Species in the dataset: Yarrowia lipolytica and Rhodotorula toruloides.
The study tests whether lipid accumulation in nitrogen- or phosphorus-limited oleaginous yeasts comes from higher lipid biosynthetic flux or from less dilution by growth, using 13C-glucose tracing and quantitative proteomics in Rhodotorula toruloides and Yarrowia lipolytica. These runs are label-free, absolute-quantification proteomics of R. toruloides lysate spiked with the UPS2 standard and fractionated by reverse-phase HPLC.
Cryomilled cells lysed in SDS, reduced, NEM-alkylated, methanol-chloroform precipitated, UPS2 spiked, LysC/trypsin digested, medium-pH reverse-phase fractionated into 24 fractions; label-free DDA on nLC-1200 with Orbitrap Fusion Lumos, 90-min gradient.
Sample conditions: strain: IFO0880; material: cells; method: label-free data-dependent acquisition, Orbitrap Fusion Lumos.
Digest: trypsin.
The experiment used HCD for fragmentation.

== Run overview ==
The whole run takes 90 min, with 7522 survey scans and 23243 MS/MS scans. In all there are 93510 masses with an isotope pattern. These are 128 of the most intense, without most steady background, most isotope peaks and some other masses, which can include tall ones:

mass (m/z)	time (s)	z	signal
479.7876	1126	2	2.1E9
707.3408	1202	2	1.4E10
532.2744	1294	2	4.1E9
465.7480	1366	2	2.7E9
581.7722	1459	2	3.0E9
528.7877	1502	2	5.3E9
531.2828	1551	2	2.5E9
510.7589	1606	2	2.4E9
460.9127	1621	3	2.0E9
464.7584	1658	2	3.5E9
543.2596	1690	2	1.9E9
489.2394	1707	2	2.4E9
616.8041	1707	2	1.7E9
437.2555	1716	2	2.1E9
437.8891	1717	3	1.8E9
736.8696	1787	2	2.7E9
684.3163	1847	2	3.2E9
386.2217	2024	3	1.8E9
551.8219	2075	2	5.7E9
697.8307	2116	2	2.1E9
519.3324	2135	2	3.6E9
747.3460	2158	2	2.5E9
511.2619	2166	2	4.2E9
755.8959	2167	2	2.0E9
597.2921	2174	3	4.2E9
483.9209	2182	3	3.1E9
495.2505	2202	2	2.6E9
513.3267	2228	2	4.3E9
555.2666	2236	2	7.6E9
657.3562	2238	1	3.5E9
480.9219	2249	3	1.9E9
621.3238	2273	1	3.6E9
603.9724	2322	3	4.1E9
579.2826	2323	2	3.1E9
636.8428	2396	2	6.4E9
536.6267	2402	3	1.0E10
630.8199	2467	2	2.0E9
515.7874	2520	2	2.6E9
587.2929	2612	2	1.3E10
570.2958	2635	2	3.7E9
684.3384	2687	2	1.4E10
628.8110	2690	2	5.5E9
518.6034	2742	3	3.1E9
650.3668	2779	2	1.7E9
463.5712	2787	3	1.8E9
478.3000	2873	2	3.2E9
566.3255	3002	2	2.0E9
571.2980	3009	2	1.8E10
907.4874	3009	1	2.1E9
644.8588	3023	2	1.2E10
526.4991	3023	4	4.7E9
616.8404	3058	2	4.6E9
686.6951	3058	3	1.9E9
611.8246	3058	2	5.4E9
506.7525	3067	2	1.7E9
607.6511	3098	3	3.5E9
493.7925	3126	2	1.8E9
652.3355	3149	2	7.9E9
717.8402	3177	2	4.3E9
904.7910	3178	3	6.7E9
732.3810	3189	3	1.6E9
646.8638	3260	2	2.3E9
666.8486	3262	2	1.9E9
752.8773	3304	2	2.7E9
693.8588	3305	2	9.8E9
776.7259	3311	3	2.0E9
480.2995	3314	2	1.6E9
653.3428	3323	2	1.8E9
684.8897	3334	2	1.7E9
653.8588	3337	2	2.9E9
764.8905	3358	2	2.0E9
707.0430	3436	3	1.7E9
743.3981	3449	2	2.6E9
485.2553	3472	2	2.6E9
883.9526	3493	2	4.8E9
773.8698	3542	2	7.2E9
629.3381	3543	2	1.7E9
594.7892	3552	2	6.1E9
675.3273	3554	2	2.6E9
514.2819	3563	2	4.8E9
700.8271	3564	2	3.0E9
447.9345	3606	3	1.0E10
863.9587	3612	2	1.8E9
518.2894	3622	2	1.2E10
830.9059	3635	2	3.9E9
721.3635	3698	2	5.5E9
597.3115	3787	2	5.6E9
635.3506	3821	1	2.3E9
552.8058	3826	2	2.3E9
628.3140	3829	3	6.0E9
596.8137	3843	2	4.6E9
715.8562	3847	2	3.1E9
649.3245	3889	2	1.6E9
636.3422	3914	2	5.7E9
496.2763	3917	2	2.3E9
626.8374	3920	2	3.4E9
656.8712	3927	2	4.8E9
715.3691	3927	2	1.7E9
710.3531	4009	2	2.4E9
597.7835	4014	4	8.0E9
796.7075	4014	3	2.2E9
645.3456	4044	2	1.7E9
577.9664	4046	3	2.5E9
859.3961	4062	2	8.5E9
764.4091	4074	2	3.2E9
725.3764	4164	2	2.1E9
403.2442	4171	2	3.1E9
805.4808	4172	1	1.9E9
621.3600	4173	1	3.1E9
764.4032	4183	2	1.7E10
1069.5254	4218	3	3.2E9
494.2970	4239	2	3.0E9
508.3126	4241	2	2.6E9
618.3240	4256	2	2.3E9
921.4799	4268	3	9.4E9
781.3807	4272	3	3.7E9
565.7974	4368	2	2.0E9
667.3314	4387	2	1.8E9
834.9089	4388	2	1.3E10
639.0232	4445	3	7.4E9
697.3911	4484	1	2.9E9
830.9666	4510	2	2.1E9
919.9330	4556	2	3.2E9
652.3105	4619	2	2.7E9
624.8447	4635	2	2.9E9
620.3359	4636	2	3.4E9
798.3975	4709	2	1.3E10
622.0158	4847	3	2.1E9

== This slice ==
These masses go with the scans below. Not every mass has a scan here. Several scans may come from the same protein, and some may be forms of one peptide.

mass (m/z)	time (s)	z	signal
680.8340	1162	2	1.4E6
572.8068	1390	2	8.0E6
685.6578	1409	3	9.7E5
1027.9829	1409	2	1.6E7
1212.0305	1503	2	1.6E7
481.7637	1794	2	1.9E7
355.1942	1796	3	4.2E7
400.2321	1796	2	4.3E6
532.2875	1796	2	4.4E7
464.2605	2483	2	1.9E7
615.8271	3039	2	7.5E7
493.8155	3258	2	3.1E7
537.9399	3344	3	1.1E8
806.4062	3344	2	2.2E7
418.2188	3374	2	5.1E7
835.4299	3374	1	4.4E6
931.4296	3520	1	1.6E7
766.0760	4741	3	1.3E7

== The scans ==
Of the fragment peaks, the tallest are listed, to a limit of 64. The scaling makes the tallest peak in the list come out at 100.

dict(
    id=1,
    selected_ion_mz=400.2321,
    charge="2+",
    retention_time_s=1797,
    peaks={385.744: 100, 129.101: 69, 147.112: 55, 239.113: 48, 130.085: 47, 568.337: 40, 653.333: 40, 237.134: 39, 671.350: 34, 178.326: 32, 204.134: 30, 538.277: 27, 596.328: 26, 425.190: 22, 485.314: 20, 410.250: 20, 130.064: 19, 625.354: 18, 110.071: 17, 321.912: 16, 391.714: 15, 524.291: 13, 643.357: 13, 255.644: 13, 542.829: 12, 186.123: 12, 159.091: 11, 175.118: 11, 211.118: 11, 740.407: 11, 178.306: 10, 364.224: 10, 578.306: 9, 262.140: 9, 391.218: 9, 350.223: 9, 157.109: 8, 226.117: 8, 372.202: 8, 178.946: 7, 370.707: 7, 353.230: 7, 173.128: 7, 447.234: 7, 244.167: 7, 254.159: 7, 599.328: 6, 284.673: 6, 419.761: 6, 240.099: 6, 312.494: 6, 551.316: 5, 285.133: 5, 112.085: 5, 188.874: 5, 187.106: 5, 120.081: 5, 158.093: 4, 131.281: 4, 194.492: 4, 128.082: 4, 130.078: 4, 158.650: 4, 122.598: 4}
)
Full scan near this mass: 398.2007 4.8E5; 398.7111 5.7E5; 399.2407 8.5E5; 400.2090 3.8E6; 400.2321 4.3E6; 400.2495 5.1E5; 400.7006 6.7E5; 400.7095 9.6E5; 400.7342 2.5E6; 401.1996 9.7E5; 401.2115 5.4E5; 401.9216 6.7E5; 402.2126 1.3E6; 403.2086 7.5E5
Fragment annotation: 147.112 (y1) | 204.134 (y2) | 447.234 (y4) | 643.357 (y6) | 254.159 (b2) | 353.230 (b3) | 410.250 (b4) | 596.328 (b5) | 129.101 (y1-H2O) | 130.085 (y1-NH3) | 186.123 (y2-H2O) | 187.106 (y2-NH3) | 372.202 (y3-H2O) | 237.134 (b2-NH3) | 568.337 (a5) | 391.714 (p-NH3++) | 112.085 (Imm-R-NH3) | 159.091 (Imm-W)
ID: RPVGWGK
Conf.: 0.99
Protein: 30S ribosomal protein S10 (FGENESH: predicted gene_9.434, A0A0K3CKL1)

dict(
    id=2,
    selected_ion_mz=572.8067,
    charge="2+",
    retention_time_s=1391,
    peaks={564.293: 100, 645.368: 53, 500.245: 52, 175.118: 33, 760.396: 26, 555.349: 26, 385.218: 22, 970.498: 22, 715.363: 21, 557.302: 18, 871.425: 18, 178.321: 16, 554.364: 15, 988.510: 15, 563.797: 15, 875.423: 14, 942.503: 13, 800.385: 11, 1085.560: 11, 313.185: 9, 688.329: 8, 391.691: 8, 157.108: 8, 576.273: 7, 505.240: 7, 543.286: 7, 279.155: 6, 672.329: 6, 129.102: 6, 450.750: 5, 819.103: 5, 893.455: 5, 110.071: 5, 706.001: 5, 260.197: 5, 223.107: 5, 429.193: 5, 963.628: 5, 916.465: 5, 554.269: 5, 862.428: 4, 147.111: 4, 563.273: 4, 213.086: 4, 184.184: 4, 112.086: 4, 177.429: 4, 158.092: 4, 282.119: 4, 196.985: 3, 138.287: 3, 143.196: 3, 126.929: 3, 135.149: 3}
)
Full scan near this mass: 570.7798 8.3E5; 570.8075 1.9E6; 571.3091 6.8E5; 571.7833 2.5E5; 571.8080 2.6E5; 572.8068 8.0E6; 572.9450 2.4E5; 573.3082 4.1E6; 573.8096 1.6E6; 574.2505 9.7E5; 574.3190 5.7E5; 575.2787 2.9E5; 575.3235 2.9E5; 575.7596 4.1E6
Fragment annotation: 175.118 (y1) | 645.368 (y6) | 760.396 (y7) | 875.423 (y8) | 988.510 (y9) | 385.218 (b3) | 500.245 (b4) | 672.329 (b6) | 800.385 (b7) | 871.425 (b8) | 970.498 (b9) | 157.108 (y1-H2O) | 158.092 (y1-NH3) | 557.302 (y5-NH3) | 279.155 (y5-NH3++) | 391.691 (b7-H2O++) | 942.503 (a9) | 563.797 (p-H2O++) | 564.293 (p-NH3++) | 112.086 (Imm-R-NH3)
ID: RLDDATQAVR
Conf.: 0.99
Protein: Serine/threonine-protein kinase Tel1 (RHTO0S_04e11122g, A0A061AYP8)

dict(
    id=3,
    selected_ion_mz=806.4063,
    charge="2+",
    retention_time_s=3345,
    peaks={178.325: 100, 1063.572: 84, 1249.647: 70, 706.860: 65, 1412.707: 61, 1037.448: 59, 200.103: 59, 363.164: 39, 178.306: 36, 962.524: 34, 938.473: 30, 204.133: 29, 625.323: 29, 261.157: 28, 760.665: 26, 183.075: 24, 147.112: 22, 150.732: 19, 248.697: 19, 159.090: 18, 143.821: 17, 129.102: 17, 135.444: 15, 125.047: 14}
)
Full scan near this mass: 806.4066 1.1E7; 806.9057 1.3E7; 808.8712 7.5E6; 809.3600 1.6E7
Fragment annotation: 147.112 (y1) | 204.133 (y2) | 962.524 (y8) | 1063.572 (y9) | 1249.647 (y10) | 625.323 (y10++) | 1412.707 (y11) | 706.860 (y11++) | 200.103 (b2) | 363.164 (b3) | 129.102 (y1-H2O) | 183.075 (b2-NH3) | 159.090 (Imm-W)
ID: AQYWTYRPVGWGK
Conf.: 0.99
Protein: 30S ribosomal protein S10 (FGENESH: predicted gene_9.434, A0A0K3CKL1)

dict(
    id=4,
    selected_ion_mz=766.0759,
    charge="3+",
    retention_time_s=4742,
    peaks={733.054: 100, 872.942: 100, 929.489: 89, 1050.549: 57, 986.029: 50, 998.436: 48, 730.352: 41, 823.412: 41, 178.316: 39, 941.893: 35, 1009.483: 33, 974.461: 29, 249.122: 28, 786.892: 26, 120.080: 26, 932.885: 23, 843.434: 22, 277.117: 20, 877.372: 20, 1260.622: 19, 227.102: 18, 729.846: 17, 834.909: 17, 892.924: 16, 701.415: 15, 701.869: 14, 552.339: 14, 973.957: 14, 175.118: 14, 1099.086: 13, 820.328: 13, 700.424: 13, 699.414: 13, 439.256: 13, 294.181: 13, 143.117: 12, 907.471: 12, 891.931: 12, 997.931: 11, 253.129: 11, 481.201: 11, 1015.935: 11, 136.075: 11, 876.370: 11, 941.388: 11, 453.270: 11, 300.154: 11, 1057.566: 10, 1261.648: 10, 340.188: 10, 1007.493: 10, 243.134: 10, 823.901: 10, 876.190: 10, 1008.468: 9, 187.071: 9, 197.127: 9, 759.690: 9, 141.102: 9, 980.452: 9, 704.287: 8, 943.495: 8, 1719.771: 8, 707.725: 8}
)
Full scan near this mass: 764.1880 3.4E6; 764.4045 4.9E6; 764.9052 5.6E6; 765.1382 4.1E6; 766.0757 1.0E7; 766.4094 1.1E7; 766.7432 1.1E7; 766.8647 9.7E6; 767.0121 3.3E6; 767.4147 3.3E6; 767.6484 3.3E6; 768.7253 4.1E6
Fragment annotation: 175.118 (y1) | 701.869 (y13++) | 823.412 (y15++) | 872.942 (y16++) | 929.489 (y17++) | 986.029 (y18++) | 1050.549 (y19++) | 1099.086 (y20++) | 733.054 (y20+++) | 197.127 (b2) | 439.256 (b4) | 552.339 (b5) | 340.188 (internal PEL) | 453.270 (internal PELL)
ID: VPELLVDQAAATLASEEDIRR
Conf.: 0.90
Protein: histidine kinase (FGENESH: predicted gene_11.303, A0A0K3CRZ3)

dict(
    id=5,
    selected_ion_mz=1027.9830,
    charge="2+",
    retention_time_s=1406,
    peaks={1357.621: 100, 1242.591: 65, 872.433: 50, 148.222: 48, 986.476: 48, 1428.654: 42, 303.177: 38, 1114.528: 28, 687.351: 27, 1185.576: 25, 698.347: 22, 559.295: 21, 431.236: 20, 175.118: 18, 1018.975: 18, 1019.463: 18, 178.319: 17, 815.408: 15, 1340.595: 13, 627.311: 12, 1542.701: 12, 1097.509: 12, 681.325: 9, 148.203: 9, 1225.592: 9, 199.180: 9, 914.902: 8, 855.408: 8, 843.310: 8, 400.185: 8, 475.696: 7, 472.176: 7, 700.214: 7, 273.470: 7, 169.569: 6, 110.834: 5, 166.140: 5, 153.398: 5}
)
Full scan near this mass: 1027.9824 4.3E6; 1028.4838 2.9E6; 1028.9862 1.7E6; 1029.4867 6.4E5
Fragment annotation: 175.118 (y1) | 303.177 (y3) | 431.236 (y4) | 559.295 (y5) | 687.351 (y6) | 815.408 (y7) | 872.433 (y8) | 986.476 (y9) | 1114.528 (y10) | 1185.576 (y11) | 1242.591 (y12) | 1357.621 (y13) | 1428.654 (y14) | 1542.701 (y15) | 914.902 (y19++) | 627.311 (b7) | 698.347 (b8) | 855.408 (y8-NH3) | 1097.509 (y10-NH3) | 1340.595 (y13-NH3) | 681.325 (b8-NH3) | 199.180 (a2) | 1018.975 (p-H2O++) | 1019.463 (p-NH3++)
ID: LLDGGGNAN(+0.98)GAQNGQQQQGAR
Conf.: 0.99
Protein: Serine/threonine-protein kinase CBK1 (AAT19DRAFT_9701, A0A2T0A0Q5)

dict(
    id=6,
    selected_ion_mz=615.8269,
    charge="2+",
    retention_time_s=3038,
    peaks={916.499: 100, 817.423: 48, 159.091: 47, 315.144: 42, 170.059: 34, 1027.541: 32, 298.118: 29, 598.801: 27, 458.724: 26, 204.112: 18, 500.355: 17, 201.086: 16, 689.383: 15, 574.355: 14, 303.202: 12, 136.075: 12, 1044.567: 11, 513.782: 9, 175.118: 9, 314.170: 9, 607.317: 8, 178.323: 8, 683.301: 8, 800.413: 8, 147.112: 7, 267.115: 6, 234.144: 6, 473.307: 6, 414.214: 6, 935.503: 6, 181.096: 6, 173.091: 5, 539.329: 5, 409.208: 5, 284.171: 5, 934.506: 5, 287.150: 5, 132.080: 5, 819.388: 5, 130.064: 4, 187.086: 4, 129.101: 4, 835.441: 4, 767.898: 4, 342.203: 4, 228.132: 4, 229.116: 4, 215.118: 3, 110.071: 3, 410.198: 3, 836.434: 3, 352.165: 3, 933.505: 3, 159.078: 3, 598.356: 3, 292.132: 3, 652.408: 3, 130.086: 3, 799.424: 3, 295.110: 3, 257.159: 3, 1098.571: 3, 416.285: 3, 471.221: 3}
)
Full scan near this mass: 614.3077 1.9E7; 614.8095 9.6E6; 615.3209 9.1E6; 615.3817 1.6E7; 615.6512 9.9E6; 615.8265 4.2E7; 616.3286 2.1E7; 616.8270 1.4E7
Fragment annotation: 147.112 (y1) | 303.202 (y3) | 416.285 (y4) | 473.307 (y5) | 574.355 (y6) | 689.383 (y7) | 916.499 (y9) | 1044.567 (y10) | 315.144 (b2) | 414.214 (b3) | 129.101 (y1-H2O) | 130.086 (y1-NH3) | 799.424 (y8-H2O) | 800.413 (y8-NH3) | 1027.541 (y10-NH3) | 513.782 (y10-H2O++) | 298.118 (b2-NH3) | 287.150 (a2) | 607.317 (p-NH3++) | 159.078 (internal TG) | 228.132 (internal QV) | 471.221 (internal QVQD) | 159.091 (Imm-W)
ID: WQVQDTGIGVK
Conf.: 0.99
Protein: histidine kinase (FGENESH: predicted gene_11.303, A0A0K3CRZ3)

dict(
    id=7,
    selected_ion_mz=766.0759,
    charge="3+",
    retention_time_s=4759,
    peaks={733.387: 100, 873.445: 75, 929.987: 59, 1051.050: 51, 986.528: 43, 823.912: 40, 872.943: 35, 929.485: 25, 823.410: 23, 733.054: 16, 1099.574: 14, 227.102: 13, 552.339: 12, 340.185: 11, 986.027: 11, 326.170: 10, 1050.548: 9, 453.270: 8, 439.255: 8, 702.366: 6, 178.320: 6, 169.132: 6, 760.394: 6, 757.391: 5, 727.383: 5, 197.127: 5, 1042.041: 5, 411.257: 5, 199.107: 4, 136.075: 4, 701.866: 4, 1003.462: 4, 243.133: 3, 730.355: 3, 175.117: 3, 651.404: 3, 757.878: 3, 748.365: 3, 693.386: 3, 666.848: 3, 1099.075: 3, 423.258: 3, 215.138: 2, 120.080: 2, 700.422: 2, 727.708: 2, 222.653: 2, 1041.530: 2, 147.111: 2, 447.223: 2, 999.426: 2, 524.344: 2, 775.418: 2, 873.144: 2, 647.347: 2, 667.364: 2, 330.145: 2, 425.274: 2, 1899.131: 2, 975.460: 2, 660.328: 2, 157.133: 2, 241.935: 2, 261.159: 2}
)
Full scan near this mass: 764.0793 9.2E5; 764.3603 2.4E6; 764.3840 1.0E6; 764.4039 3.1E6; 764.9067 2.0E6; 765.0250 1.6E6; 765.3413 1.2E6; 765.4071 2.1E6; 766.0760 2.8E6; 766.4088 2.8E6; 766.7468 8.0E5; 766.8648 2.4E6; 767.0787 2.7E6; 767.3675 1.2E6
The same precursor as scan 4 and at about the same time. Shared peaks include that scan's y13++, y15++, y16++, y17++, y18++, y19++, y20++ and y20+++.
Fragment annotation: 175.117 (y1) | 222.653 (y3++) | 701.866 (y13++) | 823.410 (y15++) | 872.943 (y16++) | 929.485 (y17++) | 986.027 (y18++) | 1050.548 (y19++) | 1099.075 (y20++) | 733.054 (y20+++) | 197.127 (b2) | 326.170 (b3) | 439.255 (b4) | 552.339 (b5) | 651.404 (b6) | 1042.041 (y19-NH3++) | 169.132 (a2) | 411.257 (a4) | 524.344 (a5) | 760.394 (p-NH3+++) | 340.185 (internal PEL) | 453.270 (internal PELL) | 667.364 (internal PELLVD) | 702.366 (y13++ iso1) | 823.912 (y15++ iso1)
ID: VPELLVDQAAATLASEEDIRR
Conf.: 0.90
Protein: histidine kinase (FGENESH: predicted gene_11.303, A0A0K3CRZ3)

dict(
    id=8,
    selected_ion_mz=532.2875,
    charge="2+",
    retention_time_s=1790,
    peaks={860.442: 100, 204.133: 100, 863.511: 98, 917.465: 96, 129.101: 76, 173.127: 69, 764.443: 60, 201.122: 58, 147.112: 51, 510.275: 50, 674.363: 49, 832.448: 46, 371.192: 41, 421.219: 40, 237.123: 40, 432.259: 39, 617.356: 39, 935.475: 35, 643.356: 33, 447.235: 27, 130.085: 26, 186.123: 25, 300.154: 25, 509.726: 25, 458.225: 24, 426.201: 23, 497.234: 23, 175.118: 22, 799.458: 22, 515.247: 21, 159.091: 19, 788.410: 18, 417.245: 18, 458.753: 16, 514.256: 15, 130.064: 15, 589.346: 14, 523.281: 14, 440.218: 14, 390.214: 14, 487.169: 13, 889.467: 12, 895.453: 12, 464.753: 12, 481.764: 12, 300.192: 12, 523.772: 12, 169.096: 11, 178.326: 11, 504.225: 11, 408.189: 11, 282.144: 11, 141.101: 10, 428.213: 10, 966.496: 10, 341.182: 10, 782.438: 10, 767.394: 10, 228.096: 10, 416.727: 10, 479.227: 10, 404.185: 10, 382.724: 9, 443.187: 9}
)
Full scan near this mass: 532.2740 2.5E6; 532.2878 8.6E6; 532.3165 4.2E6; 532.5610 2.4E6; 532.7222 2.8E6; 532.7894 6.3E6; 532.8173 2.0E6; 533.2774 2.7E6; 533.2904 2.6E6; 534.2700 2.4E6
Relative to scan 1, the neutral mass is about 264.11 Da heavier. The two peak together, so the shorter may have broken off the longer in the ion source. The peaks in common include that scan's y1, y2, y4 and y6. Moved by the same mass: scan 1's b4 to 674.363 (b6 here), b5 to 860.442 (b7 here).
Fragment annotation: 147.112 (y1) | 204.133 (y2) | 390.214 (y3) | 447.235 (y4) | 643.356 (y6) | 799.458 (y7) | 481.764 (y8++) | 421.219 (b3) | 674.363 (b6) | 860.442 (b7) | 917.465 (b8) | 129.101 (y1-H2O) | 130.085 (y1-NH3) | 186.123 (y2-H2O) | 782.438 (y7-NH3) | 237.123 (a2) | 832.448 (a7) | 889.467 (a8) | 523.281 (p-H2O++) | 523.772 (p-NH3++) | 159.091 (Imm-W)
ID: TYRPVGWGK
Conf.: 0.99
Protein: 30S ribosomal protein S10 (FGENESH: predicted gene_9.434, A0A0K3CKL1)

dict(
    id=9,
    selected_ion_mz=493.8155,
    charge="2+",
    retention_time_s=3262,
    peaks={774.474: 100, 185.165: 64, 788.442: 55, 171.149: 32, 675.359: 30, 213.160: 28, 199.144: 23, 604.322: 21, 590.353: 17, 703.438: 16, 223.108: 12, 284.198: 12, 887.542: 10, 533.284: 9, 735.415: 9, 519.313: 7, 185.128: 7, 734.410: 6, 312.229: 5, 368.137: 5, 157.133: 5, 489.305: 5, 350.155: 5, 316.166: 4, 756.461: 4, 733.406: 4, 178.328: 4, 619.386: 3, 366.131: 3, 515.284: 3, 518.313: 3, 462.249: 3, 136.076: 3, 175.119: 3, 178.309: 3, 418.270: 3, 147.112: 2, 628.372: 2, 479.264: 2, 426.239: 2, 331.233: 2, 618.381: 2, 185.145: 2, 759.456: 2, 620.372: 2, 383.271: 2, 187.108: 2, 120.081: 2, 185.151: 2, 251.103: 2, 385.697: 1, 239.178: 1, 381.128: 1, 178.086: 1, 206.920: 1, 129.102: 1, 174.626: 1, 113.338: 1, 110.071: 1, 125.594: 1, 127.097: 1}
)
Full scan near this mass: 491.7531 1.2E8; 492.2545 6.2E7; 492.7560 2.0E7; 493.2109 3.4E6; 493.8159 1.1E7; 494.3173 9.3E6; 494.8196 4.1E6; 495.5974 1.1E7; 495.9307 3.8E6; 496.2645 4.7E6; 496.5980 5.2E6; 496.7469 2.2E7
Fragment annotation: 147.112 (y1) | 331.233 (y3) | 418.270 (y4) | 489.305 (y5) | 590.353 (y6) | 703.438 (y7) | 774.474 (y8) | 213.160 (b2) | 284.198 (b3) | 129.102 (y1-H2O) | 756.461 (y8-H2O) | 185.165 (a2) | 157.133 (internal IA-CO) | 185.128 (internal IA)
ID: VIALTASALK
Conf.: 0.99
Protein: histidine kinase (FGENESH: predicted gene_11.303, A0A0K3CRZ3)
Likely interfering peptide: VVLAAATWR, 2+, precursor 493.79. Ions: 175.119 (y1) | 199.144 (b2) | 312.229 (b3) | 462.249 (y3) | 533.284 (y4) | 604.322 (y5) | 675.359 (y6) | 788.442 (y7)

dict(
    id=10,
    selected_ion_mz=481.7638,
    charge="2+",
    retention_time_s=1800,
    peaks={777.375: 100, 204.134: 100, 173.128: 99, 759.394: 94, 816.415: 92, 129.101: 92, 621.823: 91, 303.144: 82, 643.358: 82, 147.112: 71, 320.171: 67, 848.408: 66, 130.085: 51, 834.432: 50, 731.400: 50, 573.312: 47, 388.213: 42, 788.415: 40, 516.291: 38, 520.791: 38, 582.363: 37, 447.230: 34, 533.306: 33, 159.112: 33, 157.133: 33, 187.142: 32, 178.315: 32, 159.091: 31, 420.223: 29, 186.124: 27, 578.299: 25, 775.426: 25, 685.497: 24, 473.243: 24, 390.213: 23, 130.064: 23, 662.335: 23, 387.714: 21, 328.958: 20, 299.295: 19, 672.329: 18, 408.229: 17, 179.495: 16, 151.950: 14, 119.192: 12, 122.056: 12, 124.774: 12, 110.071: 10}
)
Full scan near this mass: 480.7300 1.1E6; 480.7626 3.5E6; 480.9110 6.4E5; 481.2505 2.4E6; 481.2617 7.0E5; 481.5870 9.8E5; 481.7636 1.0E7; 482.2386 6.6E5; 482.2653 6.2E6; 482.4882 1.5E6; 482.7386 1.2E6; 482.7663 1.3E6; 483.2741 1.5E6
Against scan 8, the neutral mass is about 101.05 Da lighter. Shared peaks include that scan's y1, y2, y3, y4 and y6. Moved by the same mass: that scan's b3 to 320.171 (b2 here), b6 to 573.312 (b5 here), b7 to 759.394 (b6 here), b8 to 816.415 (b7 here).
Fragment annotation: 147.112 (y1) | 204.134 (y2) | 390.213 (y3) | 447.230 (y4) | 643.358 (y6) | 320.171 (b2) | 516.291 (b4) | 573.312 (b5) | 759.394 (b6) | 816.415 (b7) | 129.101 (y1-H2O) | 130.085 (y1-NH3) | 186.124 (y2-H2O) | 303.144 (b2-NH3) | 731.400 (a6) | 788.415 (a7) | 473.243 (p-NH3++) | 159.091 (Imm-W)
ID: YRPVGWGK
Conf.: 0.99
Protein: 30S ribosomal protein S10 (FGENESH: predicted gene_9.434, A0A0K3CKL1)

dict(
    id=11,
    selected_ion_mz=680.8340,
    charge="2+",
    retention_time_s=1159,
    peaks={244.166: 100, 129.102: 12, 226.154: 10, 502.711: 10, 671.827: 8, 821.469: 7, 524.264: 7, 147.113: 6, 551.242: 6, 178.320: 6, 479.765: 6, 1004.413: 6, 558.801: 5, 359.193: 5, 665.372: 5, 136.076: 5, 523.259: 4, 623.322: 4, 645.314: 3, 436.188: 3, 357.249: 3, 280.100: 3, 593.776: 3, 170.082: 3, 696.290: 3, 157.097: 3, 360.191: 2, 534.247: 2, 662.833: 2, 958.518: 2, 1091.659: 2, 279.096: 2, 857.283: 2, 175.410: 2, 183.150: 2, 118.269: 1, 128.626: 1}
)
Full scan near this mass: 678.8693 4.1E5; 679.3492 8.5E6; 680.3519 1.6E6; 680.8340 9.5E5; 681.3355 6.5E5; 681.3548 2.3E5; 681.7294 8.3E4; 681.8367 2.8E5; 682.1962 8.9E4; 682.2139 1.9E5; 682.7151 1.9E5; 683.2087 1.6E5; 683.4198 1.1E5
Fragment annotation: none made
ID: not identified

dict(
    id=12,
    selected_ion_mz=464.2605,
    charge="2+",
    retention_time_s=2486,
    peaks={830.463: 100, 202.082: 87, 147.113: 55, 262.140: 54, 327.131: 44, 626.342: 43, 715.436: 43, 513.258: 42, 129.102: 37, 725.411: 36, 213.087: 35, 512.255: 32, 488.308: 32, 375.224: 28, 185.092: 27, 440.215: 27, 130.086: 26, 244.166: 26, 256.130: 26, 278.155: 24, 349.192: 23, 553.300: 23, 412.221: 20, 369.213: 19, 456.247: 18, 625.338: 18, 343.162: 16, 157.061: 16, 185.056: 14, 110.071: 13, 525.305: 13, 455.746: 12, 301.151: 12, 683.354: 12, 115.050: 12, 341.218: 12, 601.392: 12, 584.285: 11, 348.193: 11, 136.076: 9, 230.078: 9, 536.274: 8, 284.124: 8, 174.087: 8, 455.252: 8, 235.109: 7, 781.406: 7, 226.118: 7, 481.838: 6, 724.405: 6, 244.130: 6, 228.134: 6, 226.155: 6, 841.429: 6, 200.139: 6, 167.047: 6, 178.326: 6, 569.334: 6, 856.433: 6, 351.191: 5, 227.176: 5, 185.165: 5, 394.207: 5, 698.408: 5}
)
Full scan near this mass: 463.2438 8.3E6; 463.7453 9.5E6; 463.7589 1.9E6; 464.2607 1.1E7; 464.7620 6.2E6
Fragment annotation: 147.113 (y1) | 262.140 (y2) | 375.224 (y3) | 488.308 (y4) | 601.392 (y5) | 715.436 (y6) | 830.463 (y7) | 213.087 (b2) | 327.131 (b3) | 440.215 (b4) | 553.300 (b5) | 781.406 (b7) | 129.102 (y1-H2O) | 130.086 (y1-NH3) | 244.130 (y2-H2O) | 698.408 (y6-NH3) | 536.274 (b5-NH3) | 185.092 (a2) | 412.221 (a4) | 525.305 (a5) | 455.252 (p-H2O++) | 455.746 (p-NH3++) | 200.139 (internal NI-CO) | 202.082 (internal DN-CO) | 227.176 (internal IL) | 228.134 (internal NI) | 230.078 (internal DN) | 341.218 (internal NIL) | 343.162 (internal DNI) | 456.247 (internal DNIL)
ID: PDNILIDK
Conf.: 0.99
Protein: Serine/threonine-protein kinase CBK1 (AAT19DRAFT_9701, A0A2T0A0Q5)

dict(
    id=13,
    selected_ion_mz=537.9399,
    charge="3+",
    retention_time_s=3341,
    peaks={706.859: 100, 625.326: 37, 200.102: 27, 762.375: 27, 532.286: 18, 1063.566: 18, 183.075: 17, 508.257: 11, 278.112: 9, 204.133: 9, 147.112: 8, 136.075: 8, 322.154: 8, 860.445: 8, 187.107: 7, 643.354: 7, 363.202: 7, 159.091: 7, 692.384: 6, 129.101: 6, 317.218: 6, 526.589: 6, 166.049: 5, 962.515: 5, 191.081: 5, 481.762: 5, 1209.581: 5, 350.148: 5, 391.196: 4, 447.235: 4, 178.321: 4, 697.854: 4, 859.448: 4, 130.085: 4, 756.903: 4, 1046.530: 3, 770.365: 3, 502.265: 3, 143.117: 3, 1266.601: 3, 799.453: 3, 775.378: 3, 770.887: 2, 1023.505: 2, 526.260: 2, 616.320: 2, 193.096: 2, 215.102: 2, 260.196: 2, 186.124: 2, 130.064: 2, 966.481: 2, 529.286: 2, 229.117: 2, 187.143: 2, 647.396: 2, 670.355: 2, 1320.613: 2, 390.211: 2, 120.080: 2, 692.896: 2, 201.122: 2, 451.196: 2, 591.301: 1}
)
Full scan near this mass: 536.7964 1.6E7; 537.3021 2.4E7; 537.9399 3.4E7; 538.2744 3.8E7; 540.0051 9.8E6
The same neutral mass as scan 3, at another charge and at about the same time. The peaks in common include scan 3's b2, y1, y2, y8, y9, y10++ and y11++.
Fragment annotation: 147.112 (y1) | 204.133 (y2) | 390.211 (y3) | 447.235 (y4) | 643.354 (y6) | 799.453 (y7) | 962.515 (y8) | 481.762 (y8++) | 1063.566 (y9) | 532.286 (y9++) | 625.326 (y10++) | 706.859 (y11++) | 770.887 (y12++) | 200.102 (b2) | 129.101 (y1-H2O) | 130.085 (y1-NH3) | 186.124 (y2-H2O) | 187.107 (y2-NH3) | 1046.530 (y9-NH3) | 616.320 (y10-H2O++) | 697.854 (y11-H2O++) | 762.375 (y12-NH3++) | 183.075 (b2-NH3) | 322.154 (internal YW-CO) | 350.148 (internal YW) | 451.196 (internal YWT) | 136.075 (Imm-Y) | 159.091 (Imm-W)
ID: AQYWTYRPVGWGK
Conf.: 0.99
Protein: 30S ribosomal protein S10 (FGENESH: predicted gene_9.434, A0A0K3CKL1)

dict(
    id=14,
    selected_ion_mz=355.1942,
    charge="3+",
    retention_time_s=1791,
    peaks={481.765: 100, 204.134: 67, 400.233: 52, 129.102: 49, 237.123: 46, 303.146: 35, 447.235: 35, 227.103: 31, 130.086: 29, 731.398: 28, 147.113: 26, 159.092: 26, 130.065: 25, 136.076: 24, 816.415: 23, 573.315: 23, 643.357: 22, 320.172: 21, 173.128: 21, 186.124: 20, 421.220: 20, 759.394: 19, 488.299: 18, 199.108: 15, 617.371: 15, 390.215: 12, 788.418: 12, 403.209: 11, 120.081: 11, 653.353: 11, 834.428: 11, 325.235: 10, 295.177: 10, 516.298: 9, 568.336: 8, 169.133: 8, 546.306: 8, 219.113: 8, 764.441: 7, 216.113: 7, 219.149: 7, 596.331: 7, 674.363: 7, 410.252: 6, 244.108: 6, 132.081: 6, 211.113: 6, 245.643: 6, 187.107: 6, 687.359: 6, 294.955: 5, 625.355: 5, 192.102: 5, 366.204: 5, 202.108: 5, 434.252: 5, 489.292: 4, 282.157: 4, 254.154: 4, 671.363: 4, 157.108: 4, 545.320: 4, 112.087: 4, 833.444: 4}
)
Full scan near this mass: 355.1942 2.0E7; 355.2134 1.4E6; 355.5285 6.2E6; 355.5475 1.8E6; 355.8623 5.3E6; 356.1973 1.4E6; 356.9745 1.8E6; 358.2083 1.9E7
Same neutral mass as scan 8, at another charge and at about the same time. Recurring here: scan 8's b3, b6, y1, y2, y3, y4, y6 and y8++.
Fragment annotation: 147.113 (y1) | 204.134 (y2) | 390.215 (y3) | 447.235 (y4) | 546.306 (y5) | 643.357 (y6) | 400.233 (y7++) | 481.765 (y8++) | 421.220 (b3) | 211.113 (b3++) | 674.363 (b6) | 129.102 (y1-H2O) | 130.086 (y1-NH3) | 186.124 (y2-H2O) | 187.107 (y2-NH3) | 403.209 (b3-H2O) | 202.108 (b3-H2O++) | 237.123 (a2) | 216.113 (internal GW-CO) | 244.108 (internal GW) | 320.172 (internal YR) | 410.252 (internal RPVG) | 112.087 (Imm-R-NH3) | 136.076 (Imm-Y) | 159.092 (Imm-W)
ID: TYRPVGWGK
Conf.: 0.99
Protein: 30S ribosomal protein S10 (FGENESH: predicted gene_9.434, A0A0K3CKL1)

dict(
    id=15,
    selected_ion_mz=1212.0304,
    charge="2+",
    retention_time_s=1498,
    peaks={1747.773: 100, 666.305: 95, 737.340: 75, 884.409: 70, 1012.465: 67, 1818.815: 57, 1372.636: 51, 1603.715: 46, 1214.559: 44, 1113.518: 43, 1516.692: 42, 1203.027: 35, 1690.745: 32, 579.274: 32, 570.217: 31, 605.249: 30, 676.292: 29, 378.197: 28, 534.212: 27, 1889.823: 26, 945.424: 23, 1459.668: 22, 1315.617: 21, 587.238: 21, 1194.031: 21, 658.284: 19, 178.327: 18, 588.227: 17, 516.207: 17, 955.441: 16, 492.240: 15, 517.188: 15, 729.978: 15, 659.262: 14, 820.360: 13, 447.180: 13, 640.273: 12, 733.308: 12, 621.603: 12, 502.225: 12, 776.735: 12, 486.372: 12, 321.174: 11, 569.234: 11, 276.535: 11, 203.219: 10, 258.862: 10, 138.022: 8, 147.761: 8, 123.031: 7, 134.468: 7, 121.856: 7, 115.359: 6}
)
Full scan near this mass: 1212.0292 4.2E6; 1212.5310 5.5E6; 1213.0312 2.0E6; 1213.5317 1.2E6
Fragment annotation: 321.174 (y3) | 378.197 (y4) | 492.240 (y5) | 579.274 (y6) | 666.305 (y7) | 737.340 (y8) | 884.409 (y9) | 955.441 (y10) | 1012.465 (y11) | 1113.518 (y12) | 1214.559 (y13) | 1315.617 (y14) | 1372.636 (y15) | 1459.668 (y16) | 1516.692 (y17) | 1603.715 (y18) | 1690.745 (y19) | 1747.773 (y20) | 1818.815 (y21) | 1889.823 (y22) | 945.424 (y22++) | 534.212 (b6) | 605.249 (b7) | 676.292 (b8) | 733.308 (b9) | 516.207 (b6-H2O) | 517.188 (b6-NH3) | 587.238 (b7-H2O) | 588.227 (b7-NH3) | 658.284 (b8-H2O) | 659.262 (b8-NH3) | 1203.027 (p-H2O++)
ID: SSSSNAAAGSSGSGTTTGAFASSNGSSK
Conf.: 0.99
Protein: ERCC4 domain-containing protein (FGENESH: predicted gene_10.314, A0A0K3CQY3)

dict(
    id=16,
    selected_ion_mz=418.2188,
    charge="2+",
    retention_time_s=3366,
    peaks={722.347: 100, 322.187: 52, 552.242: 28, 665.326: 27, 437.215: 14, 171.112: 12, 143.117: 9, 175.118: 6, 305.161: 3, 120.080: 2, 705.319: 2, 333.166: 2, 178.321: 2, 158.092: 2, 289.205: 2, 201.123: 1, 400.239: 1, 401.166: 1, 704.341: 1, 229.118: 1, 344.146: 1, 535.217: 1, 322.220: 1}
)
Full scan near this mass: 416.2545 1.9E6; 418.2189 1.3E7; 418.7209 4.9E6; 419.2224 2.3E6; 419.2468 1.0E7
Fragment annotation: 175.118 (y1) | 322.187 (y2) | 437.215 (y3) | 552.242 (y4) | 665.326 (y5) | 333.166 (y5++) | 722.347 (y6) | 171.112 (b2) | 158.092 (y1-NH3) | 305.161 (y2-NH3) | 535.217 (y4-NH3) | 704.341 (y6-H2O) | 705.319 (y6-NH3) | 143.117 (a2) | 201.123 (internal LD-CO) | 229.118 (internal LD) | 344.146 (internal LDD) | 401.166 (internal GLDD) | 120.080 (Imm-F)
ID: LGLDDFR
Conf.: 0.99
Protein: Serine/threonine-protein kinase CBK1 (AAT19DRAFT_9701, A0A2T0A0Q5)

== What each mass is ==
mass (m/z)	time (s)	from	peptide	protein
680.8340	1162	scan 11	unassigned	-
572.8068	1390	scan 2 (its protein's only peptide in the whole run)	RLDDATQAVR	Serine/threonine-protein kinase Tel1 (A0A061AYP8) (rests on one peptide)
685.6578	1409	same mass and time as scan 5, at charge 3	LLDGGGNAN(+0.98)GAQNGQQQQGAR	Serine/threonine-protein kinase CBK1 (A0A2T0A0Q5)
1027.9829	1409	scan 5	LLDGGGNAN(+0.98)GAQNGQQQQGAR	Serine/threonine-protein kinase CBK1 (A0A2T0A0Q5)
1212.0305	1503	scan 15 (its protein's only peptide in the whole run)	SSSSNAAAGSSGSGTTTGAFASSNGSSK	ERCC4 domain-containing protein (A0A0K3CQY3) (rests on one peptide)
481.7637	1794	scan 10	YRPVGWGK	30S ribosomal protein S10 (A0A0K3CKL1)
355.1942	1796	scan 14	TYRPVGWGK	30S ribosomal protein S10 (A0A0K3CKL1)
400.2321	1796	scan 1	RPVGWGK	30S ribosomal protein S10 (A0A0K3CKL1)
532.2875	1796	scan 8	TYRPVGWGK	30S ribosomal protein S10 (A0A0K3CKL1)
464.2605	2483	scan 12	PDNILIDK	Serine/threonine-protein kinase CBK1 (A0A2T0A0Q5)
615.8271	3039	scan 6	WQVQDTGIGVK	histidine kinase (A0A0K3CRZ3)
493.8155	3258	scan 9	VIALTASALK	histidine kinase (A0A0K3CRZ3)
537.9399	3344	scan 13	AQYWTYRPVGWGK	30S ribosomal protein S10 (A0A0K3CKL1)
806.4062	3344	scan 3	AQYWTYRPVGWGK	30S ribosomal protein S10 (A0A0K3CKL1)
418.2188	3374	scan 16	LGLDDFR	Serine/threonine-protein kinase CBK1 (A0A2T0A0Q5)
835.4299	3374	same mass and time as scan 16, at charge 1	LGLDDFR	Serine/threonine-protein kinase CBK1 (A0A2T0A0Q5)
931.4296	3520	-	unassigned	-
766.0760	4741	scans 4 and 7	VPELLVDQAAATLASEEDIRR	histidine kinase (A0A0K3CRZ3)

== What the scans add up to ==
- Scans 1, 3, 8, 10, 13 and 14: 4 peptides of 30S ribosomal protein S10 (FGENESH: predicted gene_9.434, A0A0K3CKL1). These scans cover residues 200-212 of its 295 residues.
- Scans 4, 6, 7 and 9: 3 peptides of histidine kinase (FGENESH: predicted gene_11.303, A0A0K3CRZ3). These scans cover residues 1346-1356, 1420-1440 and 1521-1530 of its 1632 residues.
- Scans 5, 12 and 16: 3 peptides of Serine/threonine-protein kinase CBK1 (AAT19DRAFT_9701, A0A2T0A0Q5). These scans cover residues 170-176, 301-308 and 335-355 of its 559 residues.